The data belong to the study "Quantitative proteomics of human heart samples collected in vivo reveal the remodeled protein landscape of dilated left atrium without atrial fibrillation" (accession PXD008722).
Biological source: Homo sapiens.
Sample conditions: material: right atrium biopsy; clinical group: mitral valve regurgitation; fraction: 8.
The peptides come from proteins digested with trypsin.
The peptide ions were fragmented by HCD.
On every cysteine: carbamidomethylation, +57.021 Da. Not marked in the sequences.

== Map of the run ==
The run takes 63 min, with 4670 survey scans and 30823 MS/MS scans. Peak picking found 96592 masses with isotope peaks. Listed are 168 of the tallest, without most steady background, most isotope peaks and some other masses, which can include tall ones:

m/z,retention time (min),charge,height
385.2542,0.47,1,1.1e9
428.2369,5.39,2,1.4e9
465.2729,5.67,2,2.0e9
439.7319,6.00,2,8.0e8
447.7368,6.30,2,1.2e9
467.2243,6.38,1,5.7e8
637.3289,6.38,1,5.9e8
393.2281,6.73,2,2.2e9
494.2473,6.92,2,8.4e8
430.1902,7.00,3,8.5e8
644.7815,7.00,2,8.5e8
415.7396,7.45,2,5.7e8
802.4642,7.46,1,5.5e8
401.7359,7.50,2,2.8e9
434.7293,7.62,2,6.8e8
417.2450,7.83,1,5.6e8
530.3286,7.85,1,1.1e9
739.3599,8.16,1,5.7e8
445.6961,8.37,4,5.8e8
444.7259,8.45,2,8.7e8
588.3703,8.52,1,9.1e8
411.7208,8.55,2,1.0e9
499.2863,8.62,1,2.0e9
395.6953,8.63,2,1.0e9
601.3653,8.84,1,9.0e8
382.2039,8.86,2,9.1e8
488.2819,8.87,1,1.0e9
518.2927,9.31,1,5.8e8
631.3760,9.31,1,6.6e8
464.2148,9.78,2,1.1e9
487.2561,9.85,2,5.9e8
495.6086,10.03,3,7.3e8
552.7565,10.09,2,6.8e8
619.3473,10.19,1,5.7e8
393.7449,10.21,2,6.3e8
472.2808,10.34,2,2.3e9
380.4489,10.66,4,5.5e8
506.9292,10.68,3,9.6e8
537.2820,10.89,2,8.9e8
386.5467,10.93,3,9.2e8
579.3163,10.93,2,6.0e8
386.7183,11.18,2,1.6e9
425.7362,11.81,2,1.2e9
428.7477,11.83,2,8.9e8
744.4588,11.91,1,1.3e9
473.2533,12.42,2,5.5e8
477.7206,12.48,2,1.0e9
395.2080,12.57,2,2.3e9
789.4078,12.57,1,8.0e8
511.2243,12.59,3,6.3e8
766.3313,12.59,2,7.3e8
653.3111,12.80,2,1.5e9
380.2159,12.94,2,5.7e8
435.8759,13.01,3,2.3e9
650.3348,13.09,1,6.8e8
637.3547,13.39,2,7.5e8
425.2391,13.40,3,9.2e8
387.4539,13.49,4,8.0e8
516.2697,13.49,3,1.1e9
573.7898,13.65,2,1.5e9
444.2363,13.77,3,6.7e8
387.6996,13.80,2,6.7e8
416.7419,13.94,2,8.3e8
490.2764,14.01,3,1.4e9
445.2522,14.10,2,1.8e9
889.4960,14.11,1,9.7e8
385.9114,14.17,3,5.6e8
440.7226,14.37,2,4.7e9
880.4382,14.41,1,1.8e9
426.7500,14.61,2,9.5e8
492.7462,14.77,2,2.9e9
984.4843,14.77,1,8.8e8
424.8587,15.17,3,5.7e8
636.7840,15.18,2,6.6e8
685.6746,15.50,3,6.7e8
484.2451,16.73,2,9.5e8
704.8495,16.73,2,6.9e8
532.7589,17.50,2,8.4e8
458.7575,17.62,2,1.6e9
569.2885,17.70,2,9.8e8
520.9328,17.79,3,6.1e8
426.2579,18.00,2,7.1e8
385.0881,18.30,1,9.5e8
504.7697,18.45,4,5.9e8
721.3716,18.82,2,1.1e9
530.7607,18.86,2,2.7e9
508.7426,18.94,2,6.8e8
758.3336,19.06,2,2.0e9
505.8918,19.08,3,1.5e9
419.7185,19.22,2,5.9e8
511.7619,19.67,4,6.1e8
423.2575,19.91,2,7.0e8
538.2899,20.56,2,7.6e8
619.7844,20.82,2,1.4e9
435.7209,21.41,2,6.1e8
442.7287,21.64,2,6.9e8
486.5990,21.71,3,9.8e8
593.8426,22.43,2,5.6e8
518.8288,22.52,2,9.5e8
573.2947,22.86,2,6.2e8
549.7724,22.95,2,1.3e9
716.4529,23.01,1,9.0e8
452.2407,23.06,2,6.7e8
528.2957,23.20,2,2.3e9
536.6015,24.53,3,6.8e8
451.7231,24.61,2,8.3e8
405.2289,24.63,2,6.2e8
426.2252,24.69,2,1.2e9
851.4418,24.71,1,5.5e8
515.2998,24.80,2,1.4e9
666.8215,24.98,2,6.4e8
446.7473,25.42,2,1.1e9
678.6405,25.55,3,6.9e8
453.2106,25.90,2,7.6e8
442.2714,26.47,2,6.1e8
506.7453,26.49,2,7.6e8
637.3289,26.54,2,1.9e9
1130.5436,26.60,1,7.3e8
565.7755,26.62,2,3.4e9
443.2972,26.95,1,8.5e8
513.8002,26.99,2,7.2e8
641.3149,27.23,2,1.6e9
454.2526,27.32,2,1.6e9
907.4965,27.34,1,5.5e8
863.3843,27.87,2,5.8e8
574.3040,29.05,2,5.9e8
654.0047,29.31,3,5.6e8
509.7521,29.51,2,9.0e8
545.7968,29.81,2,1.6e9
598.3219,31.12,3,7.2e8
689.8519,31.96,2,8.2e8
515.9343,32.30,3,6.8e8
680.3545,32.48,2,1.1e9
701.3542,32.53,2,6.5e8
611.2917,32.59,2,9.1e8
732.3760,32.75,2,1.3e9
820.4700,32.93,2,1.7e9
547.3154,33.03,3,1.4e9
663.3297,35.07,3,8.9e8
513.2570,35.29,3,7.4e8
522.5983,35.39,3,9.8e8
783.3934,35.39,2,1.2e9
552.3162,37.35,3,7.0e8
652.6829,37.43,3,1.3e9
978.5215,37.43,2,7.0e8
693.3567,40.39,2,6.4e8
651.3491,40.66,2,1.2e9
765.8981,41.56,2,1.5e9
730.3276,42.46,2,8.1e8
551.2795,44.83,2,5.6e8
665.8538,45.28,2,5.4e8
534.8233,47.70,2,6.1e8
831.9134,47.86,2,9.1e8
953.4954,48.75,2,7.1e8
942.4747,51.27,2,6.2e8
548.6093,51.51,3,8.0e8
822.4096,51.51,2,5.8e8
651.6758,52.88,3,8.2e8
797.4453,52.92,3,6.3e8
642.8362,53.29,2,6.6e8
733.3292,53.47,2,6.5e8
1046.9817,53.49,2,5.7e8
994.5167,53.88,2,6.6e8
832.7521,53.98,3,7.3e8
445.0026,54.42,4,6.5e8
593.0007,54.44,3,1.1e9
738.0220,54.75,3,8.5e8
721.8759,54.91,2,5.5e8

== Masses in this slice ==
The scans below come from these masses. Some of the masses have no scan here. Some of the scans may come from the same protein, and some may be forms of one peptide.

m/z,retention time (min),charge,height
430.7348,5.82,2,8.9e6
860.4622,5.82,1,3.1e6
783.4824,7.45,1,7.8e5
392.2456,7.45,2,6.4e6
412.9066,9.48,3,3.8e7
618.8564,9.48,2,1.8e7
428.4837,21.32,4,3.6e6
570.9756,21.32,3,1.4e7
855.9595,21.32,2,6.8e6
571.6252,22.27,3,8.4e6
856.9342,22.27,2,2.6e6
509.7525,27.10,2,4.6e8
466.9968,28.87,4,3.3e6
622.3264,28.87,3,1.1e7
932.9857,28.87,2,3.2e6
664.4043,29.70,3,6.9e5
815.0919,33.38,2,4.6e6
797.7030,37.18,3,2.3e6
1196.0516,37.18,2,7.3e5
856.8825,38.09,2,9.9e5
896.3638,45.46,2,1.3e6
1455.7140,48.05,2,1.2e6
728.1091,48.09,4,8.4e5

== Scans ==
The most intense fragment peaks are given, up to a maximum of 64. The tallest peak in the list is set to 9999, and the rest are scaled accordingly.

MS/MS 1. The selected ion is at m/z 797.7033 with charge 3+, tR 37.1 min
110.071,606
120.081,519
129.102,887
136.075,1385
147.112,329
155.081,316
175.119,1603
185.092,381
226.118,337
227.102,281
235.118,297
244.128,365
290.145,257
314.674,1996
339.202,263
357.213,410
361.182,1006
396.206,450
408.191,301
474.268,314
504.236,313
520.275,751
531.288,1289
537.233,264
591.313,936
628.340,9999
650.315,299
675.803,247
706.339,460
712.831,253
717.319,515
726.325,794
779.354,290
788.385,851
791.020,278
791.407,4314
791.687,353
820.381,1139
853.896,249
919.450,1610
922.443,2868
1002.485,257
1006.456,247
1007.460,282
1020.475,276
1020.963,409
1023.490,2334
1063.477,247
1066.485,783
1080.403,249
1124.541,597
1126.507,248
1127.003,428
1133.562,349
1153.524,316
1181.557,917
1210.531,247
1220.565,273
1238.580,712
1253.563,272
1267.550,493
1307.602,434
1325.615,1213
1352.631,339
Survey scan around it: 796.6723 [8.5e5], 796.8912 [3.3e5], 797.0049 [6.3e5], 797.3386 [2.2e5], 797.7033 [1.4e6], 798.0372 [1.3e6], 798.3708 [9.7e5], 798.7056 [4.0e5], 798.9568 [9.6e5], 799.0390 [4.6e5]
Best match: KDLYAN(deam)NVM(ox)SGGTTMYPGIADR
Match probability: 95%
Ions assigned:
110.071,606 [?]
120.081,519 [?]
129.102,887 [?]
136.075,1385 [immonium Y]
147.112,329 [?]
155.081,316 [int. PG]
175.119,1603 [y1+]
185.092,381 [?]
226.118,337 [b2-H2O+]
227.102,281 [b2-NH3+]
235.118,297 [?]
244.128,365 [b2+]
290.145,257 [y2+]
314.674,1996 [y6++]
339.202,263 [b3-H2O+]
357.213,410 [b3+]
361.182,1006 [y3+]
396.206,450 [y7++]
408.191,301 [?]
474.268,314 [y4+]
504.236,313 [?]
520.275,751 [b4+]
531.288,1289 [y5+]
537.233,264 [?]
591.313,936 [b5+]
628.340,9999 [y6+]
650.315,299 [?]
675.803,247 [b13-H2O++]
706.339,460 [b6+]
712.831,253 [?]
717.319,515 [?]
726.325,794 [b14-H2O++]
779.354,290 [?]
788.385,851 [?]
791.020,278 [?]
791.407,4314 [y7+]
791.687,353 [?]
820.381,1139 [b7+]
853.896,249 [?]
919.450,1610 [b8+]
922.443,2868 [y8+]
1002.485,257 [b9-CH4SO+]
1006.456,247 [y9-NH3+]
1007.460,282 [y9-NH3+ 13C]
1020.475,276 [?]
1020.963,409 [?]
1023.490,2334 [y9+]
1063.477,247 [?]
1066.485,783 [b9+]
1080.403,249 [?]
1124.541,597 [y10+]
1126.507,248 [?]
1127.003,428 [?]
1133.562,349 [?]
1153.524,316 [b10+]
1181.557,917 [y11+]
1210.531,247 [b11+]
1220.565,273 [y12-H2O+]
1238.580,712 [y12+]
1253.563,272 [?]
1267.550,493 [b12+]
1307.602,434 [y13-H2O+]
1325.615,1213 [y13+]
1352.631,339 [?]

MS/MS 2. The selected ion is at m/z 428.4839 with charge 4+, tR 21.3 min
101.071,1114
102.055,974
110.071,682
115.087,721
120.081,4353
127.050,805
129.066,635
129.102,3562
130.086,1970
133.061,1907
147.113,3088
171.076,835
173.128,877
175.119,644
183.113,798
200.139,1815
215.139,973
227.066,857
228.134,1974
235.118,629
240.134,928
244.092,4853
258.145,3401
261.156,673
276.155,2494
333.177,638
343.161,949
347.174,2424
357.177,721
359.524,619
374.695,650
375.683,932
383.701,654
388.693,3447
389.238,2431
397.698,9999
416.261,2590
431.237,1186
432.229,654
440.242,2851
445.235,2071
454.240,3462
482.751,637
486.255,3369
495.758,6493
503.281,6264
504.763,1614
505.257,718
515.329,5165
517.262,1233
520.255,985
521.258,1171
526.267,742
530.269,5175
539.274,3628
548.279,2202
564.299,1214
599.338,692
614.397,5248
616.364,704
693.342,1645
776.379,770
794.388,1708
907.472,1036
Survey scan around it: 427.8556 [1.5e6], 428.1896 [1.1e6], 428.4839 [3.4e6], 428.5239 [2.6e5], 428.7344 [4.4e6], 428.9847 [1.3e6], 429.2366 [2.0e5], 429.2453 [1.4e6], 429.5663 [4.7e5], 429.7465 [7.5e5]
Best match: AAQRHETLTSLNLEK
Match probability: 99%
Ions assigned:
101.071,1114 [immonium Q]
102.055,974 [immonium E]
110.071,682 [immonium H]
115.087,721 [a2+]
120.081,4353 [?]
127.050,805 [?]
129.066,635 [?]
129.102,3562 [y1-H2O+]
130.086,1970 [y1-NH3+]
133.061,1907 [?]
147.113,3088 [y1+]
171.076,835 [?]
173.128,877 [?]
175.119,644 [?]
183.113,798 [?]
200.139,1815 [int. LN-CO]
215.139,973 [int. TL]
227.066,857 [?]
228.134,1974 [int. LN]
235.118,629 [?]
240.134,928 [?]
244.092,4853 [?]
258.145,3401 [y2-H2O+]
261.156,673 [?]
276.155,2494 [y2+]
333.177,638 [?]
343.161,949 [?]
347.174,2424 [b6++]
357.177,721 [int. NLE]
359.524,619 [?]
374.695,650 [?]
375.683,932 [?]
383.701,654 [?]
388.693,3447 [b7-H2O++]
389.238,2431 [y3+]
397.698,9999 [b7++]
416.261,2590 [?]
431.237,1186 [?]
432.229,654 [?]
440.242,2851 [?]
445.235,2071 [b8-H2O++]
454.240,3462 [b8++]
482.751,637 [?]
486.255,3369 [y4-NH3+]
495.758,6493 [b9-H2O++]
503.281,6264 [y4+]
504.763,1614 [b9++]
505.257,718 [?]
515.329,5165 [?]
517.262,1233 [?]
520.255,985 [?]
521.258,1171 [?]
526.267,742 [?]
530.269,5175 [?]
539.274,3628 [b10-H2O++]
548.279,2202 [b10++]
564.299,1214 [b5+]
599.338,692 [y5-NH3+]
614.397,5248 [?]
616.364,704 [y5+]
693.342,1645 [b6+]
776.379,770 [b7-H2O+]
794.388,1708 [b7+]
907.472,1036 [b8+]

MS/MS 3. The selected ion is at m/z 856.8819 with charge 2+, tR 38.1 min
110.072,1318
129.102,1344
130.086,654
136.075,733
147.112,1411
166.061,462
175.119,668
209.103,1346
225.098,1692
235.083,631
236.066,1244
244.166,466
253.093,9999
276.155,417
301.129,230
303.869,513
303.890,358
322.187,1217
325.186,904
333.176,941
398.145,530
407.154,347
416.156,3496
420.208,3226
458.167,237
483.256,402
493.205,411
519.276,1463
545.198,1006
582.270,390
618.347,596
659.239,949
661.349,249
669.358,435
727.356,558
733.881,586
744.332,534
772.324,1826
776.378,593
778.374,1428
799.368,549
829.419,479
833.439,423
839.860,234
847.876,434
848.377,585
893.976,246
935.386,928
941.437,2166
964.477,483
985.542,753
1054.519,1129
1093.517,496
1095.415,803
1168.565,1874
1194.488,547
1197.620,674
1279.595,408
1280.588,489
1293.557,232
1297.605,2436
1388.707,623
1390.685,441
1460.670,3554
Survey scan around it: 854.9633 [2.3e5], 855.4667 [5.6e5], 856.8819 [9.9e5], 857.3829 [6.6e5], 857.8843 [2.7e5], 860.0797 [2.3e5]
Best match: DHYENLYCVVSGEK
Match probability: 99%
Ions assigned:
110.072,1318 [immonium H]
129.102,1344 [y1-H2O+]
130.086,654 [y1-NH3+]
136.075,733 [immonium Y]
147.112,1411 [y1+]
166.061,462 [?]
175.119,668 [?]
209.103,1346 [?]
225.098,1692 [a2+]
235.083,631 [b2-H2O+]
236.066,1244 [?]
244.166,466 [?]
253.093,9999 [b2+]
276.155,417 [y2+]
301.129,230 [int. HY]
303.869,513 [?]
303.890,358 [?]
322.187,1217 [?]
325.186,904 [?]
333.176,941 [y3+]
398.145,530 [b3-H2O+]
407.154,347 [int. YEN]
416.156,3496 [b3+]
420.208,3226 [y4+]
458.167,237 [?]
483.256,402 [?]
493.205,411 [?]
519.276,1463 [y5+]
545.198,1006 [b4+]
582.270,390 [?]
618.347,596 [y6+]
659.239,949 [b5+]
661.349,249 [?]
669.358,435 [?]
727.356,558 [?]
733.881,586 [?]
744.332,534 [a6+]
772.324,1826 [b6+]
776.378,593 [?]
778.374,1428 [y7+]
799.368,549 [y13++]
829.419,479 [?]
833.439,423 [?]
839.860,234 [?]
847.876,434 [p-H2O++]
848.377,585 [p-H2O++ 13C]
893.976,246 [?]
935.386,928 [b7+]
941.437,2166 [y8+]
964.477,483 [?]
985.542,753 [?]
1054.519,1129 [y9+]
1093.517,496 [?]
1095.415,803 [b8+]
1168.565,1874 [y10+]
1194.488,547 [b9+]
1197.620,674 [?]
1279.595,408 [y11-H2O+]
1280.588,489 [y11-NH3+]
1293.557,232 [b10+]
1297.605,2436 [y11+]
1388.707,623 [?]
1390.685,441 [?]
1460.670,3554 [y12+]

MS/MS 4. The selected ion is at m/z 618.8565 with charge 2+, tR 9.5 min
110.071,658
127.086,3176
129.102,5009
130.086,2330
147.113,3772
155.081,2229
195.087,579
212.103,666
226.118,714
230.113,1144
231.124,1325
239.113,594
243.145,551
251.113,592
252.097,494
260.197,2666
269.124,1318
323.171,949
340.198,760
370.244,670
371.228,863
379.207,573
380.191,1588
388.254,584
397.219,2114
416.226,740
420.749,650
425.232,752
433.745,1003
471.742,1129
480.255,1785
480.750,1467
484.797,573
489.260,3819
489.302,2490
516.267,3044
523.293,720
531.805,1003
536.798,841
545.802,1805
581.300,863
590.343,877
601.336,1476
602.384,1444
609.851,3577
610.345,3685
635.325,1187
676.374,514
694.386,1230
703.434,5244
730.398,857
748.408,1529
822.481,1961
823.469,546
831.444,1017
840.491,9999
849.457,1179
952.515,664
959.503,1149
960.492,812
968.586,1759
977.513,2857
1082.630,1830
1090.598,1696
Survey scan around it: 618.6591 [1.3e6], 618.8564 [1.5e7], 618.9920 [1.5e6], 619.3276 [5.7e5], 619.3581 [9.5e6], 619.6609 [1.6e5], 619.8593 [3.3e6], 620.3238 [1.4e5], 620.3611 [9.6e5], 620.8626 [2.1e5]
Best match: GPNKHTLTQIK
Match probability: 99%
Ions assigned:
110.071,658 [immonium H]
127.086,3176 [a2+]
129.102,5009 [y1-H2O+]
130.086,2330 [y1-NH3+]
147.113,3772 [y1+]
155.081,2229 [b2+]
195.087,579 [?]
212.103,666 [int. PN]
226.118,714 [?]
230.113,1144 [int. TQ]
231.124,1325 [?]
239.113,594 [int. HT]
243.145,551 [int. NK]
251.113,592 [b3-H2O+]
252.097,494 [b3-NH3+]
260.197,2666 [y2+]
269.124,1318 [b3+]
323.171,949 [?]
340.198,760 [int. PNK]
370.244,670 [y3-H2O+]
371.228,863 [y3-NH3+]
379.207,573 [b4-H2O+]
380.191,1588 [b4-NH3+]
388.254,584 [y3+]
397.219,2114 [b4+]
416.226,740 [b8-H2O++]
420.749,650 [y7++]
425.232,752 [b8++]
433.745,1003 [?]
471.742,1129 [?]
480.255,1785 [b9-H2O++]
480.750,1467 [b9-NH3++]
484.797,573 [y8++]
489.260,3819 [b9++]
489.302,2490 [y4+]
516.267,3044 [b5-H2O+]
523.293,720 [?]
531.805,1003 [?]
536.798,841 [b10-H2O++]
545.802,1805 [b10++]
581.300,863 [?]
590.343,877 [y10++]
601.336,1476 [?]
602.384,1444 [y5+]
609.851,3577 [p-H2O++]
610.345,3685 [p-NH3++]
635.325,1187 [b6+]
676.374,514 [?]
694.386,1230 [?]
703.434,5244 [y6+]
730.398,857 [b7-H2O+]
748.408,1529 [b7+]
822.481,1961 [y7-H2O+]
823.469,546 [y7-NH3+]
831.444,1017 [b8-H2O+]
840.491,9999 [y7+]
849.457,1179 [b8+]
952.515,664 [?]
959.503,1149 [b9-H2O+]
960.492,812 [b9-NH3+]
968.586,1759 [y8+]
977.513,2857 [b9+]
1082.630,1830 [y9+]
1090.598,1696 [b10+]

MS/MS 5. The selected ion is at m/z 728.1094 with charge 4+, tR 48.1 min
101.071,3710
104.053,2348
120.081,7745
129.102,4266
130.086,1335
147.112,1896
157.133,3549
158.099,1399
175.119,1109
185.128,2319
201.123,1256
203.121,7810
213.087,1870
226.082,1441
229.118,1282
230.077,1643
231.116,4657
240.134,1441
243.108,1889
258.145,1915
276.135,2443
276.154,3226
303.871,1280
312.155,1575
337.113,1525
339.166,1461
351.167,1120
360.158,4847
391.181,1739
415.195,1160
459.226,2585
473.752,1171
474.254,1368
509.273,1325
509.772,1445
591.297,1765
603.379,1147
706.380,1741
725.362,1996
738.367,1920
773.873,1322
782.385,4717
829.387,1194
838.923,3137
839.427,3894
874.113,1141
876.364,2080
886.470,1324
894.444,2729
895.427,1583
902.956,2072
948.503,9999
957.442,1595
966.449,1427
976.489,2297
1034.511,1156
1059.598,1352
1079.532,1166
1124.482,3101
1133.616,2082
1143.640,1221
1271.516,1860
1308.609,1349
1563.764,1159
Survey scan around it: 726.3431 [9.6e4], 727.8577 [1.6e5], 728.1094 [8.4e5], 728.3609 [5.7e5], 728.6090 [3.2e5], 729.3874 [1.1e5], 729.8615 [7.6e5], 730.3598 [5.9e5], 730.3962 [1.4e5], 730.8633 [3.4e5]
Best match: MVEVQNQQFQINSNDGKPLFTVDEK with an M+1 precursor
Match probability: 99%
Ions assigned:
101.071,3710 [immonium Q]
104.053,2348 [immonium M]
120.081,7745 [immonium F]
129.102,4266 [y1-H2O+]
130.086,1335 [y1-NH3+]
147.112,1896 [y1+]
157.133,3549 [?]
158.099,1399 [?]
175.119,1109 [?]
185.128,2319 [?]
201.123,1256 [int. TV]
203.121,7810 [a2+]
213.087,1870 [?]
226.082,1441 [?]
229.118,1282 [int. VE]
230.077,1643 [int. ND]
231.116,4657 [b2+]
240.134,1441 [?]
243.108,1889 [int. QN]
258.145,1915 [y2-H2O+]
276.135,2443 [int. QF]
276.154,3226 [y2+]
303.871,1280 [?]
312.155,1575 [?]
337.113,1525 [?]
339.166,1461 [?]
351.167,1120 [?]
360.158,4847 [b3+]
391.181,1739 [y3+]
415.195,1160 [int. NDGK]
459.226,2585 [b4+]
473.752,1171 [?]
474.254,1368 [?]
509.273,1325 [?]
509.772,1445 [?]
591.297,1765 [y5+]
603.379,1147 [?]
706.380,1741 [?]
725.362,1996 [y13++]
738.367,1920 [y6+]
773.873,1322 [y14-NH3++]
782.385,4717 [y14++]
829.387,1194 [b7+]
838.923,3137 [y15++]
839.427,3894 [y15++ 13C]
874.113,1141 [?]
876.364,2080 [?]
886.470,1324 [?]
894.444,2729 [y16-NH3++]
895.427,1583 [?]
902.956,2072 [y16++]
948.503,9999 [y8+]
957.442,1595 [b8+]
966.449,1427 [?]
976.489,2297 [y17++]
1034.511,1156 [?]
1059.598,1352 [?]
1079.532,1166 [?]
1124.482,3101 [?]
1133.616,2082 [y10+]
1143.640,1221 [?]
1271.516,1860 [?]
1308.609,1349 [b23-NH3++]
1563.764,1159 [y14+]

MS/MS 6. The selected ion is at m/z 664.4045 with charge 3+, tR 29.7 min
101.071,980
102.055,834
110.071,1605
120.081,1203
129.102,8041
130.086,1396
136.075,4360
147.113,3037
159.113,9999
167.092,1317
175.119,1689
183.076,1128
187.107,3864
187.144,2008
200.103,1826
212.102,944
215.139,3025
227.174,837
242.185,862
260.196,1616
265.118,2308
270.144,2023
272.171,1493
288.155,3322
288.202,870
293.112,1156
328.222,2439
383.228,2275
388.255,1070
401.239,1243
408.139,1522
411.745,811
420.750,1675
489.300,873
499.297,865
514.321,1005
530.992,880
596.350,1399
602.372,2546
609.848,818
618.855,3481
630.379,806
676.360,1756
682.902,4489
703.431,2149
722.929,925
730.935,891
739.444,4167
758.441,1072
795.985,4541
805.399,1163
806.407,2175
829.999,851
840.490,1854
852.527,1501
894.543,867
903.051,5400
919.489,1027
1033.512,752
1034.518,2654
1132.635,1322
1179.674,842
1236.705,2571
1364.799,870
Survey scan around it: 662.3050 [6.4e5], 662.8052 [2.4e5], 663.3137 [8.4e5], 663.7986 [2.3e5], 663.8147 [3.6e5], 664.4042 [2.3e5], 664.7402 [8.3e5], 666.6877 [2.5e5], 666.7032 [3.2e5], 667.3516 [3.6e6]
Against scan 4, this peptide measures about 754.49 Da heavier. Recurring here: that scan's y1+, y2+, y3+, y4+, y6+, y7+ and y7++.
Best match: SVTLLIKGPNKHTLTQIK
Match probability: 99%
Ions assigned:
101.071,980 [immonium Q]
102.055,834 [?]
110.071,1605 [immonium H]
120.081,1203 [?]
129.102,8041 [y1-H2O+]
130.086,1396 [y1-NH3+]
136.075,4360 [?]
147.113,3037 [y1+]
159.113,9999 [a2+]
167.092,1317 [?]
175.119,1689 [?]
183.076,1128 [?]
187.107,3864 [b2+]
187.144,2008 [int. TL-CO]
200.103,1826 [?]
212.102,944 [int. PN]
215.139,3025 [int. TL]
227.174,837 [int. LL]
242.185,862 [y2-H2O+]
260.196,1616 [y2+]
265.118,2308 [?]
270.144,2023 [b3-H2O+]
272.171,1493 [?]
288.155,3322 [b3+]
288.202,870 [?]
293.112,1156 [?]
328.222,2439 [int. TLL]
383.228,2275 [b4-H2O+]
388.255,1070 [y3+]
401.239,1243 [b4+]
408.139,1522 [?]
411.745,811 [y7-H2O++]
420.750,1675 [y7++]
489.300,873 [y4+]
499.297,865 [?]
514.321,1005 [b5+]
530.992,880 [?]
596.350,1399 [?]
602.372,2546 [y16+++]
609.848,818 [y11-H2O++]
618.855,3481 [y11++]
630.379,806 [?]
676.360,1756 [?]
682.902,4489 [y12++]
703.431,2149 [y6+]
722.929,925 [?]
730.935,891 [y13-NH3++]
739.444,4167 [y13++]
758.441,1072 [?]
795.985,4541 [y14++]
805.399,1163 [?]
806.407,2175 [?]
829.999,851 [?]
840.490,1854 [y7+]
852.527,1501 [y15++]
894.543,867 [y16-NH3++]
903.051,5400 [y16++]
919.489,1027 [?]
1033.512,752 [?]
1034.518,2654 [?]
1132.635,1322 [?]
1179.674,842 [y10+]
1236.705,2571 [y11+]
1364.799,870 [y12+]
Looks chimeric with: YEDLETSAELR (2+, m/z 663.31): y1+ 175.119, y2+ 288.202, b2+ 293.112, b3+ 408.139, y6+ 676.360, y7+ 805.399, y9+ 1033.512

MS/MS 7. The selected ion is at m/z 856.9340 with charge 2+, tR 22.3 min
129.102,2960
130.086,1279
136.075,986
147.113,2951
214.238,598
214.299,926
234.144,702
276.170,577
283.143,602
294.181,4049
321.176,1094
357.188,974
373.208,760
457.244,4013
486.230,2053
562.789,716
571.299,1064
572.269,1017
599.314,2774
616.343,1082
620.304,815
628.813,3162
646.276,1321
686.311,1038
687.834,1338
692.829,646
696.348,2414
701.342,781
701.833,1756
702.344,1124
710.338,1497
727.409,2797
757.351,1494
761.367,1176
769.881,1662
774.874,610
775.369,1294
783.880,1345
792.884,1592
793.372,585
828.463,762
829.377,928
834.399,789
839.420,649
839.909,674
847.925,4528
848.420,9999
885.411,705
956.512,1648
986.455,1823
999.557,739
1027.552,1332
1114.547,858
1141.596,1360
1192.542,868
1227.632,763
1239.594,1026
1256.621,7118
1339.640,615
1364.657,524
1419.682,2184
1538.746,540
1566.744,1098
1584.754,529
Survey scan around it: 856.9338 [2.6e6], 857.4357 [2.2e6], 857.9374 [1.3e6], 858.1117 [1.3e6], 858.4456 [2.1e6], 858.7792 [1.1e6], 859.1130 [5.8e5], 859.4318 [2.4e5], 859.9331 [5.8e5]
Best match: RAEELKTQANDYFK
Match probability: 99%
Ions assigned:
129.102,2960 [y1-H2O+]
130.086,1279 [y1-NH3+]
136.075,986 [immonium Y]
147.113,2951 [y1+]
214.238,598 [?]
214.299,926 [?]
234.144,702 [?]
276.170,577 [y2-H2O+]
283.143,602 [?]
294.181,4049 [y2+]
321.176,1094 [?]
357.188,974 [b3+]
373.208,760 [?]
457.244,4013 [y3+]
486.230,2053 [b4+]
562.789,716 [b10-NH3++]
571.299,1064 [b10++]
572.269,1017 [y4+]
599.314,2774 [b5+]
616.343,1082 [?]
620.304,815 [b11-NH3++]
628.813,3162 [b11++]
646.276,1321 [?]
686.311,1038 [y5+]
687.834,1338 [?]
692.829,646 [?]
696.348,2414 [?]
701.342,781 [b12-H2O++]
701.833,1756 [b12-NH3++]
702.344,1124 [?]
710.338,1497 [?]
727.409,2797 [b6+]
757.351,1494 [y6+]
761.367,1176 [?]
769.881,1662 [y13-H2O++]
774.874,610 [b13-H2O++]
775.369,1294 [b13-NH3++]
783.880,1345 [b13++]
792.884,1592 [?]
793.372,585 [?]
828.463,762 [b7+]
829.377,928 [?]
834.399,789 [?]
839.420,649 [?]
839.909,674 [?]
847.925,4528 [p-H2O++]
848.420,9999 [p-NH3++]
885.411,705 [y7+]
956.512,1648 [b8+]
986.455,1823 [y8+]
999.557,739 [a9+]
1027.552,1332 [b9+]
1114.547,858 [y9+]
1141.596,1360 [b10+]
1192.542,868 [?]
1227.632,763 [y10+]
1239.594,1026 [b11-NH3+]
1256.621,7118 [b11+]
1339.640,615 [y11-NH3+]
1364.657,524 [?]
1419.682,2184 [b12+]
1538.746,540 [y13-H2O+]
1566.744,1098 [b13+]
1584.754,529 [?]

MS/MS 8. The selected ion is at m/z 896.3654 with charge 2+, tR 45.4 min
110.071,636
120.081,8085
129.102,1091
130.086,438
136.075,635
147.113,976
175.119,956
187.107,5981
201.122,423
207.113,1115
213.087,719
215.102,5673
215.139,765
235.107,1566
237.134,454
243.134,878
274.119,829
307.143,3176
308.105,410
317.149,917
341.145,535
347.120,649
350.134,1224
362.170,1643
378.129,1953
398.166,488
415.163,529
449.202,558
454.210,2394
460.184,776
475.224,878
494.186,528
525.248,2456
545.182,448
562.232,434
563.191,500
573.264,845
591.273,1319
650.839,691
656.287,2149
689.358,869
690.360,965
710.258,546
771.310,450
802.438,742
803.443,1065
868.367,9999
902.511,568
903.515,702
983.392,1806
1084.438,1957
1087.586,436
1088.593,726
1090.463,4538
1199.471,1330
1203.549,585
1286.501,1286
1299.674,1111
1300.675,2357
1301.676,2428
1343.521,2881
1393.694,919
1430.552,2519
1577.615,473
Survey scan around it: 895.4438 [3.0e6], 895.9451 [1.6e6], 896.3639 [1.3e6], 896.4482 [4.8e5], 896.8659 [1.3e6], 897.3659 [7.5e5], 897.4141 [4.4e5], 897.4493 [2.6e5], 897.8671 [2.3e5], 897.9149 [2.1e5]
Best match: DVFSGSDTDPDMAFCK
Match probability: 99%
Ions assigned:
110.071,636 [?]
120.081,8085 [immonium F]
129.102,1091 [y1-H2O+]
130.086,438 [y1-NH3+]
136.075,635 [?]
147.113,976 [y1+]
175.119,956 [?]
187.107,5981 [a2+]
201.122,423 [?]
207.113,1115 [int. FS-CO]
213.087,719 [int. DP]
215.102,5673 [b2+]
215.139,765 [?]
235.107,1566 [int. FS]
237.134,454 [?]
243.134,878 [?]
274.119,829 [?]
307.143,3176 [y2+]
308.105,410 [int. FC]
317.149,917 [?]
341.145,535 [?]
347.120,649 [int. SGSD]
350.134,1224 [?]
362.170,1643 [b3+]
378.129,1953 [?]
398.166,488 [?]
415.163,529 [int. PDMA]
449.202,558 [b4+]
454.210,2394 [y3+]
460.184,776 [?]
475.224,878 [?]
494.186,528 [?]
525.248,2456 [y4+]
545.182,448 [?]
562.232,434 [int. PDMAF]
563.191,500 [?]
573.264,845 [?]
591.273,1319 [?]
650.839,691 [?]
656.287,2149 [y5+]
689.358,869 [?]
690.360,965 [?]
710.258,546 [?]
771.310,450 [y6+]
802.438,742 [?]
803.443,1065 [?]
868.367,9999 [y7+]
902.511,568 [?]
903.515,702 [?]
983.392,1806 [y8+]
1084.438,1957 [y9+]
1087.586,436 [?]
1088.593,726 [?]
1090.463,4538 [?]
1199.471,1330 [y10+]
1203.549,585 [?]
1286.501,1286 [y11+]
1299.674,1111 [?]
1300.675,2357 [?]
1301.676,2428 [?]
1343.521,2881 [y12+]
1393.694,919 [?]
1430.552,2519 [y13+]
1577.615,473 [y14+]

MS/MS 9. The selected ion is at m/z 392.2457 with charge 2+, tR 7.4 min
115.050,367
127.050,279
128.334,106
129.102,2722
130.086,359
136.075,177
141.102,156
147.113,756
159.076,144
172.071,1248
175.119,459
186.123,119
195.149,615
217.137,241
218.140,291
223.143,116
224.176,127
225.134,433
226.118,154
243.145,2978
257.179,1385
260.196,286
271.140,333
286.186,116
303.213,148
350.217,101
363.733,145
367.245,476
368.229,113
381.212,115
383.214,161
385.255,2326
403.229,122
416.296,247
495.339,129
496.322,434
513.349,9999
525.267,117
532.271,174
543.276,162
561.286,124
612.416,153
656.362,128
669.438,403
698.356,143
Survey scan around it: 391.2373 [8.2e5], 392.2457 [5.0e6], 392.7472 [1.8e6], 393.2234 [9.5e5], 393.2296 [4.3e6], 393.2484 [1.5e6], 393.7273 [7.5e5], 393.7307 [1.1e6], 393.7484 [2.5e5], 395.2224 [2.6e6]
Best match: GGGVPLRK
Match probability: 99%
Ions assigned:
115.050,367 [b2+]
127.050,279 [?]
128.334,106 [?]
129.102,2722 [y1-H2O+]
130.086,359 [y1-NH3+]
136.075,177 [?]
141.102,156 [?]
147.113,756 [y1+]
159.076,144 [?]
172.071,1248 [b3+]
175.119,459 [?]
186.123,119 [?]
195.149,615 [?]
217.137,241 [?]
218.140,291 [?]
223.143,116 [?]
224.176,127 [?]
225.134,433 [?]
226.118,154 [?]
243.145,2978 [a4+]
257.179,1385 [y4++]
260.196,286 [?]
271.140,333 [b4+]
286.186,116 [y2-NH3+]
303.213,148 [y2+]
350.217,101 [?]
363.733,145 [y7++]
367.245,476 [int. PLR]
368.229,113 [?]
381.212,115 [?]
383.214,161 [?]
385.255,2326 [?]
403.229,122 [?]
416.296,247 [y3+]
495.339,129 [y4-H2O+]
496.322,434 [y4-NH3+]
513.349,9999 [y4+]
525.267,117 [?]
532.271,174 [?]
543.276,162 [?]
561.286,124 [?]
612.416,153 [y5+]
656.362,128 [?]
669.438,403 [y6+]
698.356,143 [?]

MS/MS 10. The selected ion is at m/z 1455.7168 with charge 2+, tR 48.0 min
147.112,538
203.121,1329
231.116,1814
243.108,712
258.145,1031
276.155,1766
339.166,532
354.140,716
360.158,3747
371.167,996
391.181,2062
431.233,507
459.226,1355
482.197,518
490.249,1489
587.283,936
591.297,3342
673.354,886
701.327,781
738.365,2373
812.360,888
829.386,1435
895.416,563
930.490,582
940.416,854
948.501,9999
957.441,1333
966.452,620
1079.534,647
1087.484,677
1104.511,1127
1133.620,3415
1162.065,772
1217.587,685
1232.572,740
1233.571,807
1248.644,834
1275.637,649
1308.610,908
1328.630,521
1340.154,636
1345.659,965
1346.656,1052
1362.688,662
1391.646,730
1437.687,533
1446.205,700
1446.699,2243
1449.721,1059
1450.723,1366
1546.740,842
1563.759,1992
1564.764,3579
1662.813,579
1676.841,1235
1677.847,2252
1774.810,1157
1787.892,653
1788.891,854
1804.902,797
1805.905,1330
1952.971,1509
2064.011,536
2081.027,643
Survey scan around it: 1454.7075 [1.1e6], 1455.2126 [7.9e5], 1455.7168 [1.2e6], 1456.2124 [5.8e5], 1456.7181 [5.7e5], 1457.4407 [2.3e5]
Best match: MVEVQNQQFQ(deam)INSNDGKPLFTVDEK with an M+1 precursor
Match probability: 45%
Runners-up: MVEVQNQQFQINSNDGKPLFTVDEK with an M+2 precursor - 40%; MVEVQNQQFQIN(deam)SNDGKPLFTVDEK with an M+1 precursor - 5%
Either deamidation, or the instrument picked a heavier isotope.
Ions assigned for the first candidate:
147.112,538 [y1+]
203.121,1329 [a2+]
231.116,1814 [b2+]
243.108,712 [int. QN]
258.145,1031 [y2-H2O+]
276.155,1766 [y2+]
339.166,532 [?]
354.140,716 [?]
360.158,3747 [b3+]
371.167,996 [int. QNQ]
391.181,2062 [y3+]
431.233,507 [a4+]
459.226,1355 [b4+]
482.197,518 [?]
490.249,1489 [y4+]
587.283,936 [b5+]
591.297,3342 [y5+]
673.354,886 [int. PLFTVD]
701.327,781 [b6+]
738.365,2373 [y6+]
812.360,888 [b7-NH3+]
829.386,1435 [b7+]
895.416,563 [?]
930.490,582 [y8-H2O+]
940.416,854 [b8-NH3+]
948.501,9999 [y8+]
957.441,1333 [b8+]
966.452,620 [?]
1079.534,647 [?]
1087.484,677 [b9-NH3+]
1104.511,1127 [b9+]
1133.620,3415 [y10+]
1162.065,772 [y20++]
1217.587,685 [y21-NH3++]
1232.572,740 [?]
1233.571,807 [?]
1248.644,834 [y11+]
1275.637,649 [?]
1308.610,908 [b23-H2O++]
1328.630,521 [b11-H2O+]
1340.154,636 [y23++]
1345.659,965 [y12-NH3+]
1346.656,1052 [y12-NH3+ 13C]
1362.688,662 [y12+]
1391.646,730 [?]
1437.687,533 [?]
1446.205,700 [p-H2O++]
1446.699,2243 [p-NH3++]
1449.721,1059 [y13+]
1450.723,1366 [y13+ 13C]
1546.740,842 [y14-NH3+]
1563.759,1992 [y14+]
1564.764,3579 [y14+ 13C]
1662.813,579 [?]
1676.841,1235 [y15+]
1677.847,2252 [y15+ 13C]
1774.810,1157 [?]
1787.892,653 [y16-H2O+]
1788.891,854 [y16-H2O+ 13C]
1804.902,797 [?]
1805.905,1330 [?]
1952.971,1509 [y17+]
2064.011,536 [?]
2081.027,643 [y18+]

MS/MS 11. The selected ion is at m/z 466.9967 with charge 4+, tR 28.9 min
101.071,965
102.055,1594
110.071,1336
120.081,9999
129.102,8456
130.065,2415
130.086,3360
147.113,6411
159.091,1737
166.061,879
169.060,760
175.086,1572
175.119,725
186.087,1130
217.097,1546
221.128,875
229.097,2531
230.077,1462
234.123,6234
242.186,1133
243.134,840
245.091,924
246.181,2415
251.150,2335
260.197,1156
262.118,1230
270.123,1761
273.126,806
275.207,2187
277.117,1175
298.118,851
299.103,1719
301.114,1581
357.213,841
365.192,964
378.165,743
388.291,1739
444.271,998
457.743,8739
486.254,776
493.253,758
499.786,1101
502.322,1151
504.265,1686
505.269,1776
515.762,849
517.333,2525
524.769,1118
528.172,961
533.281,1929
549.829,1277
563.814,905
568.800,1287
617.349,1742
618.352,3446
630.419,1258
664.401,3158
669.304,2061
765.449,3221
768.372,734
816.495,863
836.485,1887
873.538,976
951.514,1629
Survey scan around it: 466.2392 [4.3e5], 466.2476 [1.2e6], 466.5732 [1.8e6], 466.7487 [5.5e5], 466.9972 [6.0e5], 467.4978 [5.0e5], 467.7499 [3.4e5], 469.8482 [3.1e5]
Best match: IHNQNNEQAWKEILK
Match probability: 99%
Ions assigned:
101.071,965 [immonium Q]
102.055,1594 [immonium E]
110.071,1336 [immonium H]
120.081,9999 [?]
129.102,8456 [y1-H2O+]
130.065,2415 [?]
130.086,3360 [y1-NH3+]
147.113,6411 [y1+]
159.091,1737 [immonium W]
166.061,879 [?]
169.060,760 [?]
175.086,1572 [?]
175.119,725 [?]
186.087,1130 [?]
217.097,1546 [?]
221.128,875 [?]
229.097,2531 [?]
230.077,1462 [?]
234.123,6234 [?]
242.186,1133 [y2-H2O+]
243.134,840 [?]
245.091,924 [?]
246.181,2415 [?]
251.150,2335 [b2+]
260.197,1156 [y2+]
262.118,1230 [?]
270.123,1761 [?]
273.126,806 [?]
275.207,2187 [?]
277.117,1175 [?]
298.118,851 [?]
299.103,1719 [?]
301.114,1581 [?]
357.213,841 [?]
365.192,964 [b3+]
378.165,743 [?]
388.291,1739 [?]
444.271,998 [y7++]
457.743,8739 [?]
486.254,776 [?]
493.253,758 [b4+]
499.786,1101 [y8-NH3++]
502.322,1151 [y4+]
504.265,1686 [?]
505.269,1776 [?]
515.762,849 [?]
517.333,2525 [?]
524.769,1118 [?]
528.172,961 [?]
533.281,1929 [?]
549.829,1277 [?]
563.814,905 [y9-H2O++]
568.800,1287 [?]
617.349,1742 [?]
618.352,3446 [?]
630.419,1258 [y5+]
664.401,3158 [?]
669.304,2061 [?]
765.449,3221 [?]
768.372,734 [?]
816.495,863 [y6+]
836.485,1887 [?]
873.538,976 [?]
951.514,1629 [?]

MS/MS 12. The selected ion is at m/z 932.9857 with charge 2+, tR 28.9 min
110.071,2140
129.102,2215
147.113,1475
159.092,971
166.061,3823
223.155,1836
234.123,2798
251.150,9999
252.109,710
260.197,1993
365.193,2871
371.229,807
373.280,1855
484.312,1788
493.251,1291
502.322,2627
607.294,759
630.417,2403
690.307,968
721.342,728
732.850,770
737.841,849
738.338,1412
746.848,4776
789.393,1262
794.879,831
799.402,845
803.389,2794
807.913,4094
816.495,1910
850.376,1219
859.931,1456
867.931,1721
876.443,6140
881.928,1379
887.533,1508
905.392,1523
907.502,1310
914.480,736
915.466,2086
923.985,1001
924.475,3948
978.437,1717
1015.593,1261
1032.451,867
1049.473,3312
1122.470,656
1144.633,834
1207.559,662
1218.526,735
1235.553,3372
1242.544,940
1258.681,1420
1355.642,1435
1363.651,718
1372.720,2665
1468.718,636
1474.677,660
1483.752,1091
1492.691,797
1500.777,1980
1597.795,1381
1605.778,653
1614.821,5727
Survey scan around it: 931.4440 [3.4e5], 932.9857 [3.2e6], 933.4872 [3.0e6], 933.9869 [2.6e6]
Same neutral mass as scan 11, at another charge and at about the same time. Shared peaks include that scan's b2+, b3+, b4+, y1+, y2+, y4+, y5+ and y6+.
Best match: IHNQNNEQAWKEILK
Match probability: 99%
Ions assigned:
110.071,2140 [immonium H]
129.102,2215 [y1-H2O+]
147.113,1475 [y1+]
159.092,971 [immonium W]
166.061,3823 [?]
223.155,1836 [a2+]
234.123,2798 [?]
251.150,9999 [b2+]
252.109,710 [int. HN]
260.197,1993 [y2+]
365.193,2871 [b3+]
371.229,807 [int. KEI]
373.280,1855 [y3+]
484.312,1788 [y4-H2O+]
493.251,1291 [b4+]
502.322,2627 [y4+]
607.294,759 [b5+]
630.417,2403 [y5+]
690.307,968 [?]
721.342,728 [b6+]
732.850,770 [?]
737.841,849 [b12-H2O++]
738.338,1412 [b12-NH3++]
746.848,4776 [b12++]
789.393,1262 [?]
794.879,831 [b13-NH3++]
799.402,845 [y13-NH3++]
803.389,2794 [b13++]
807.913,4094 [y13++]
816.495,1910 [y6+]
850.376,1219 [b7+]
859.931,1456 [b14++]
867.931,1721 [y14-NH3++]
876.443,6140 [y14++]
881.928,1379 [?]
887.533,1508 [y7+]
905.392,1523 [?]
907.502,1310 [?]
914.480,736 [?]
915.466,2086 [?]
923.985,1001 [p-H2O++]
924.475,3948 [p-NH3++]
978.437,1717 [b8+]
1015.593,1261 [y8+]
1032.451,867 [b9-NH3+]
1049.473,3312 [b9+]
1122.470,656 [?]
1144.633,834 [y9+]
1207.559,662 [a10+]
1218.526,735 [b10-NH3+]
1235.553,3372 [b10+]
1242.544,940 [?]
1258.681,1420 [y10+]
1355.642,1435 [?]
1363.651,718 [b11+]
1372.720,2665 [y11+]
1468.718,636 [?]
1474.677,660 [b12-H2O+]
1483.752,1091 [y12-NH3+]
1492.691,797 [b12+]
1500.777,1980 [y12+]
1597.795,1381 [y13-NH3+]
1605.778,653 [b13+]
1614.821,5727 [y13+]

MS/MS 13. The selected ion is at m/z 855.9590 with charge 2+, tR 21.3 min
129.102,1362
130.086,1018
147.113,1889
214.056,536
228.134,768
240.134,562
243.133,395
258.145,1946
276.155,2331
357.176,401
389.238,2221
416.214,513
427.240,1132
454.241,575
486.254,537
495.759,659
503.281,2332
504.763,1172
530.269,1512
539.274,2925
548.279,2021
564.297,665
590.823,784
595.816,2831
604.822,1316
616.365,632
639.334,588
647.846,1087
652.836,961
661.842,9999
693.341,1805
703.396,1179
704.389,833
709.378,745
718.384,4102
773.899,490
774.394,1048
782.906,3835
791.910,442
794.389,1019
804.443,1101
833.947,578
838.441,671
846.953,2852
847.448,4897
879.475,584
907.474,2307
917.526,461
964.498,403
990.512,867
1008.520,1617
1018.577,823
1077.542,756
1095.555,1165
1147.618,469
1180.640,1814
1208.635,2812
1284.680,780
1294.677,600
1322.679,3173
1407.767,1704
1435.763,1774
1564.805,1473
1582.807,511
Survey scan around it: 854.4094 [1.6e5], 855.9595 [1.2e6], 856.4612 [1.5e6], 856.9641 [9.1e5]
Same neutral mass as scan 2, in a different charge state and at about the same time. Shared peaks include scan 2's b8++, b9++, b10++, y1+, y2+, y3+, y4+ and y5+.
Best match: AAQRHETLTSLNLEK
Match probability: 99%
Ions assigned:
129.102,1362 [y1-H2O+]
130.086,1018 [y1-NH3+]
147.113,1889 [y1+]
214.056,536 [?]
228.134,768 [int. LN]
240.134,562 [?]
243.133,395 [int. LE]
258.145,1946 [y2-H2O+]
276.155,2331 [y2+]
357.176,401 [int. NLE]
389.238,2221 [y3+]
416.214,513 [int. TSLN]
427.240,1132 [b4+]
454.241,575 [b8++]
486.254,537 [y4-NH3+]
495.759,659 [b9-H2O++]
503.281,2332 [y4+]
504.763,1172 [b9++]
530.269,1512 [?]
539.274,2925 [b10-H2O++]
548.279,2021 [b10++]
564.297,665 [b5+]
590.823,784 [?]
595.816,2831 [b11-H2O++]
604.822,1316 [b11++]
616.365,632 [y5+]
639.334,588 [?]
647.846,1087 [?]
652.836,961 [b12-H2O++]
661.842,9999 [b12++]
693.341,1805 [b6+]
703.396,1179 [y6+]
704.389,833 [?]
709.378,745 [b13-H2O++]
718.384,4102 [b13++]
773.899,490 [b14-H2O++]
774.394,1048 [b14-NH3++]
782.906,3835 [b14++]
791.910,442 [?]
794.389,1019 [b7+]
804.443,1101 [y7+]
833.947,578 [?]
838.441,671 [?]
846.953,2852 [p-H2O++]
847.448,4897 [p-NH3++]
879.475,584 [a8+]
907.474,2307 [b8+]
917.526,461 [y8+]
964.498,403 [?]
990.512,867 [b9-H2O+]
1008.520,1617 [b9+]
1018.577,823 [y9+]
1077.542,756 [b10-H2O+]
1095.555,1165 [b10+]
1147.618,469 [y10+]
1180.640,1814 [a11+]
1208.635,2812 [b11+]
1284.680,780 [y11+]
1294.677,600 [a12+]
1322.679,3173 [b12+]
1407.767,1704 [a13+]
1435.763,1774 [b13+]
1564.805,1473 [b14+]
1582.807,511 [?]

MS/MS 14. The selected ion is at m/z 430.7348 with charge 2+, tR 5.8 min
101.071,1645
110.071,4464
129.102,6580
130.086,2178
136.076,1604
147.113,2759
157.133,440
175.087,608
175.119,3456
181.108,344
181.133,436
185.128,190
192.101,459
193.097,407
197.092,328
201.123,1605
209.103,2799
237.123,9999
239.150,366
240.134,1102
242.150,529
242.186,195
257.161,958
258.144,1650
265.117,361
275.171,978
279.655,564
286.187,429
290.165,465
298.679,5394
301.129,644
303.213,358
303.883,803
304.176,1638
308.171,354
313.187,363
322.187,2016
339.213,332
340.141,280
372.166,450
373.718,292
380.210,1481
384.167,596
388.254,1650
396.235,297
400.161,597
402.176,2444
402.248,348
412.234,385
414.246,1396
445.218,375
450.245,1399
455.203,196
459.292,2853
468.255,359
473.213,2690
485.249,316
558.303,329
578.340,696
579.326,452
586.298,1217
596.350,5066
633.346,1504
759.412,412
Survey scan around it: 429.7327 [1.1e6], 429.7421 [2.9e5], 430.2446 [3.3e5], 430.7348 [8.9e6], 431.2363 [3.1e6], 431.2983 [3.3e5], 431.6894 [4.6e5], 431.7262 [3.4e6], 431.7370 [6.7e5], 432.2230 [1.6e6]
Best match: TYHAIQK
Match probability: 99%
Ions assigned:
101.071,1645 [immonium Q]
110.071,4464 [immonium H]
129.102,6580 [y1-H2O+]
130.086,2178 [y1-NH3+]
136.076,1604 [immonium Y]
147.113,2759 [y1+]
157.133,440 [int. AI-CO]
175.087,608 [?]
175.119,3456 [?]
181.108,344 [int. HA-CO]
181.133,436 [?]
185.128,190 [int. AI]
192.101,459 [?]
193.097,407 [?]
197.092,328 [?]
201.123,1605 [?]
209.103,2799 [int. HA]
237.123,9999 [a2+]
239.150,366 [?]
240.134,1102 [?]
242.150,529 [int. IQ]
242.186,195 [?]
257.161,958 [y2-H2O+]
258.144,1650 [y2-NH3+]
265.117,361 [b2+]
275.171,978 [y2+]
279.655,564 [?]
286.187,429 [?]
290.165,465 [y5-NH3++]
298.679,5394 [y5++]
301.129,644 [int. YH]
303.213,358 [?]
303.883,803 [?]
304.176,1638 [?]
308.171,354 [?]
313.187,363 [int. AIQ]
322.187,2016 [int. HAI]
339.213,332 [?]
340.141,280 [?]
372.166,450 [int. YHA]
373.718,292 [?]
380.210,1481 [y6++]
384.167,596 [b3-H2O+]
388.254,1650 [y3+]
396.235,297 [?]
400.161,597 [?]
402.176,2444 [b3+]
402.248,348 [?]
412.234,385 [?]
414.246,1396 [?]
445.218,375 [a4+]
450.245,1399 [int. HAIQ]
455.203,196 [b4-H2O+]
459.292,2853 [y4+]
468.255,359 [?]
473.213,2690 [b4+]
485.249,316 [int. YHAI]
558.303,329 [a5+]
578.340,696 [?]
579.326,452 [y5-NH3+]
586.298,1217 [b5+]
596.350,5066 [y5+]
633.346,1504 [?]
759.412,412 [y6+]

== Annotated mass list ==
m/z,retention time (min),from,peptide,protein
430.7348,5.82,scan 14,TYHAIQK,SUPV3L1
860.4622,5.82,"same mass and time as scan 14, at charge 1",TYHAIQK,SUPV3L1
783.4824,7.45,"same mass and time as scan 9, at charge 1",GGGVPLRK,PDK2 (or a close relative)
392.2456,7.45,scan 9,GGGVPLRK,PDK2 (or a close relative)
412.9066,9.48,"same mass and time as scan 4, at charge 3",GPNKHTLTQIK,CCT6A
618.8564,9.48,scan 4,GPNKHTLTQIK,CCT6A
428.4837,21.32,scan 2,AAQRHETLTSLNLEK,FAM162A
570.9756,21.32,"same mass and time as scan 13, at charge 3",AAQRHETLTSLNLEK,FAM162A
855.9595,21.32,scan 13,AAQRHETLTSLNLEK,FAM162A
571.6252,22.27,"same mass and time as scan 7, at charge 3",RAEELKTQANDYFK,PPP5C
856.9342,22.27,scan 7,RAEELKTQANDYFK,PPP5C
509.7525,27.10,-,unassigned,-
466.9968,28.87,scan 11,IHNQNNEQAWKEILK,HCCS
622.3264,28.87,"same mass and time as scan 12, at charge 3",IHNQNNEQAWKEILK,HCCS
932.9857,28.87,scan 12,IHNQNNEQAWKEILK,HCCS
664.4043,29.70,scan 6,SVTLLIKGPNKHTLTQIK,CCT6A
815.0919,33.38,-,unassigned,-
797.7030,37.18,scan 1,KDLYAN(deam)NVM(ox)SGGTTMYPGIADR,ACTA1
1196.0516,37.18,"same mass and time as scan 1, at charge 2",KDLYAN(deam)NVM(ox)SGGTTMYPGIADR,ACTA1
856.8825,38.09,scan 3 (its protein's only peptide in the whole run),DHYENLYCVVSGEK,JMJD7 (or a close relative) (rests on one peptide)
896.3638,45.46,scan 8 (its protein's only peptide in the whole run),DVFSGSDTDPDMAFCK,PLOD3 (rests on one peptide)
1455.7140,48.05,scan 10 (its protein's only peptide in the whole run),MVEVQNQQFQ(deam)INSNDGKPLFTVDEK with an M+1 precursor (uncertain),SGCG (rests on one peptide)
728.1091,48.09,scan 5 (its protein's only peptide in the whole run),MVEVQNQQFQINSNDGKPLFTVDEK with an M+1 precursor,SGCG (rests on one peptide)

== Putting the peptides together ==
- Scans 4 and 6: 2 peptides of T-complex protein 1 subunit zeta (CCT6A, P40227). These scans cover residues 371-388 of its 531 residues.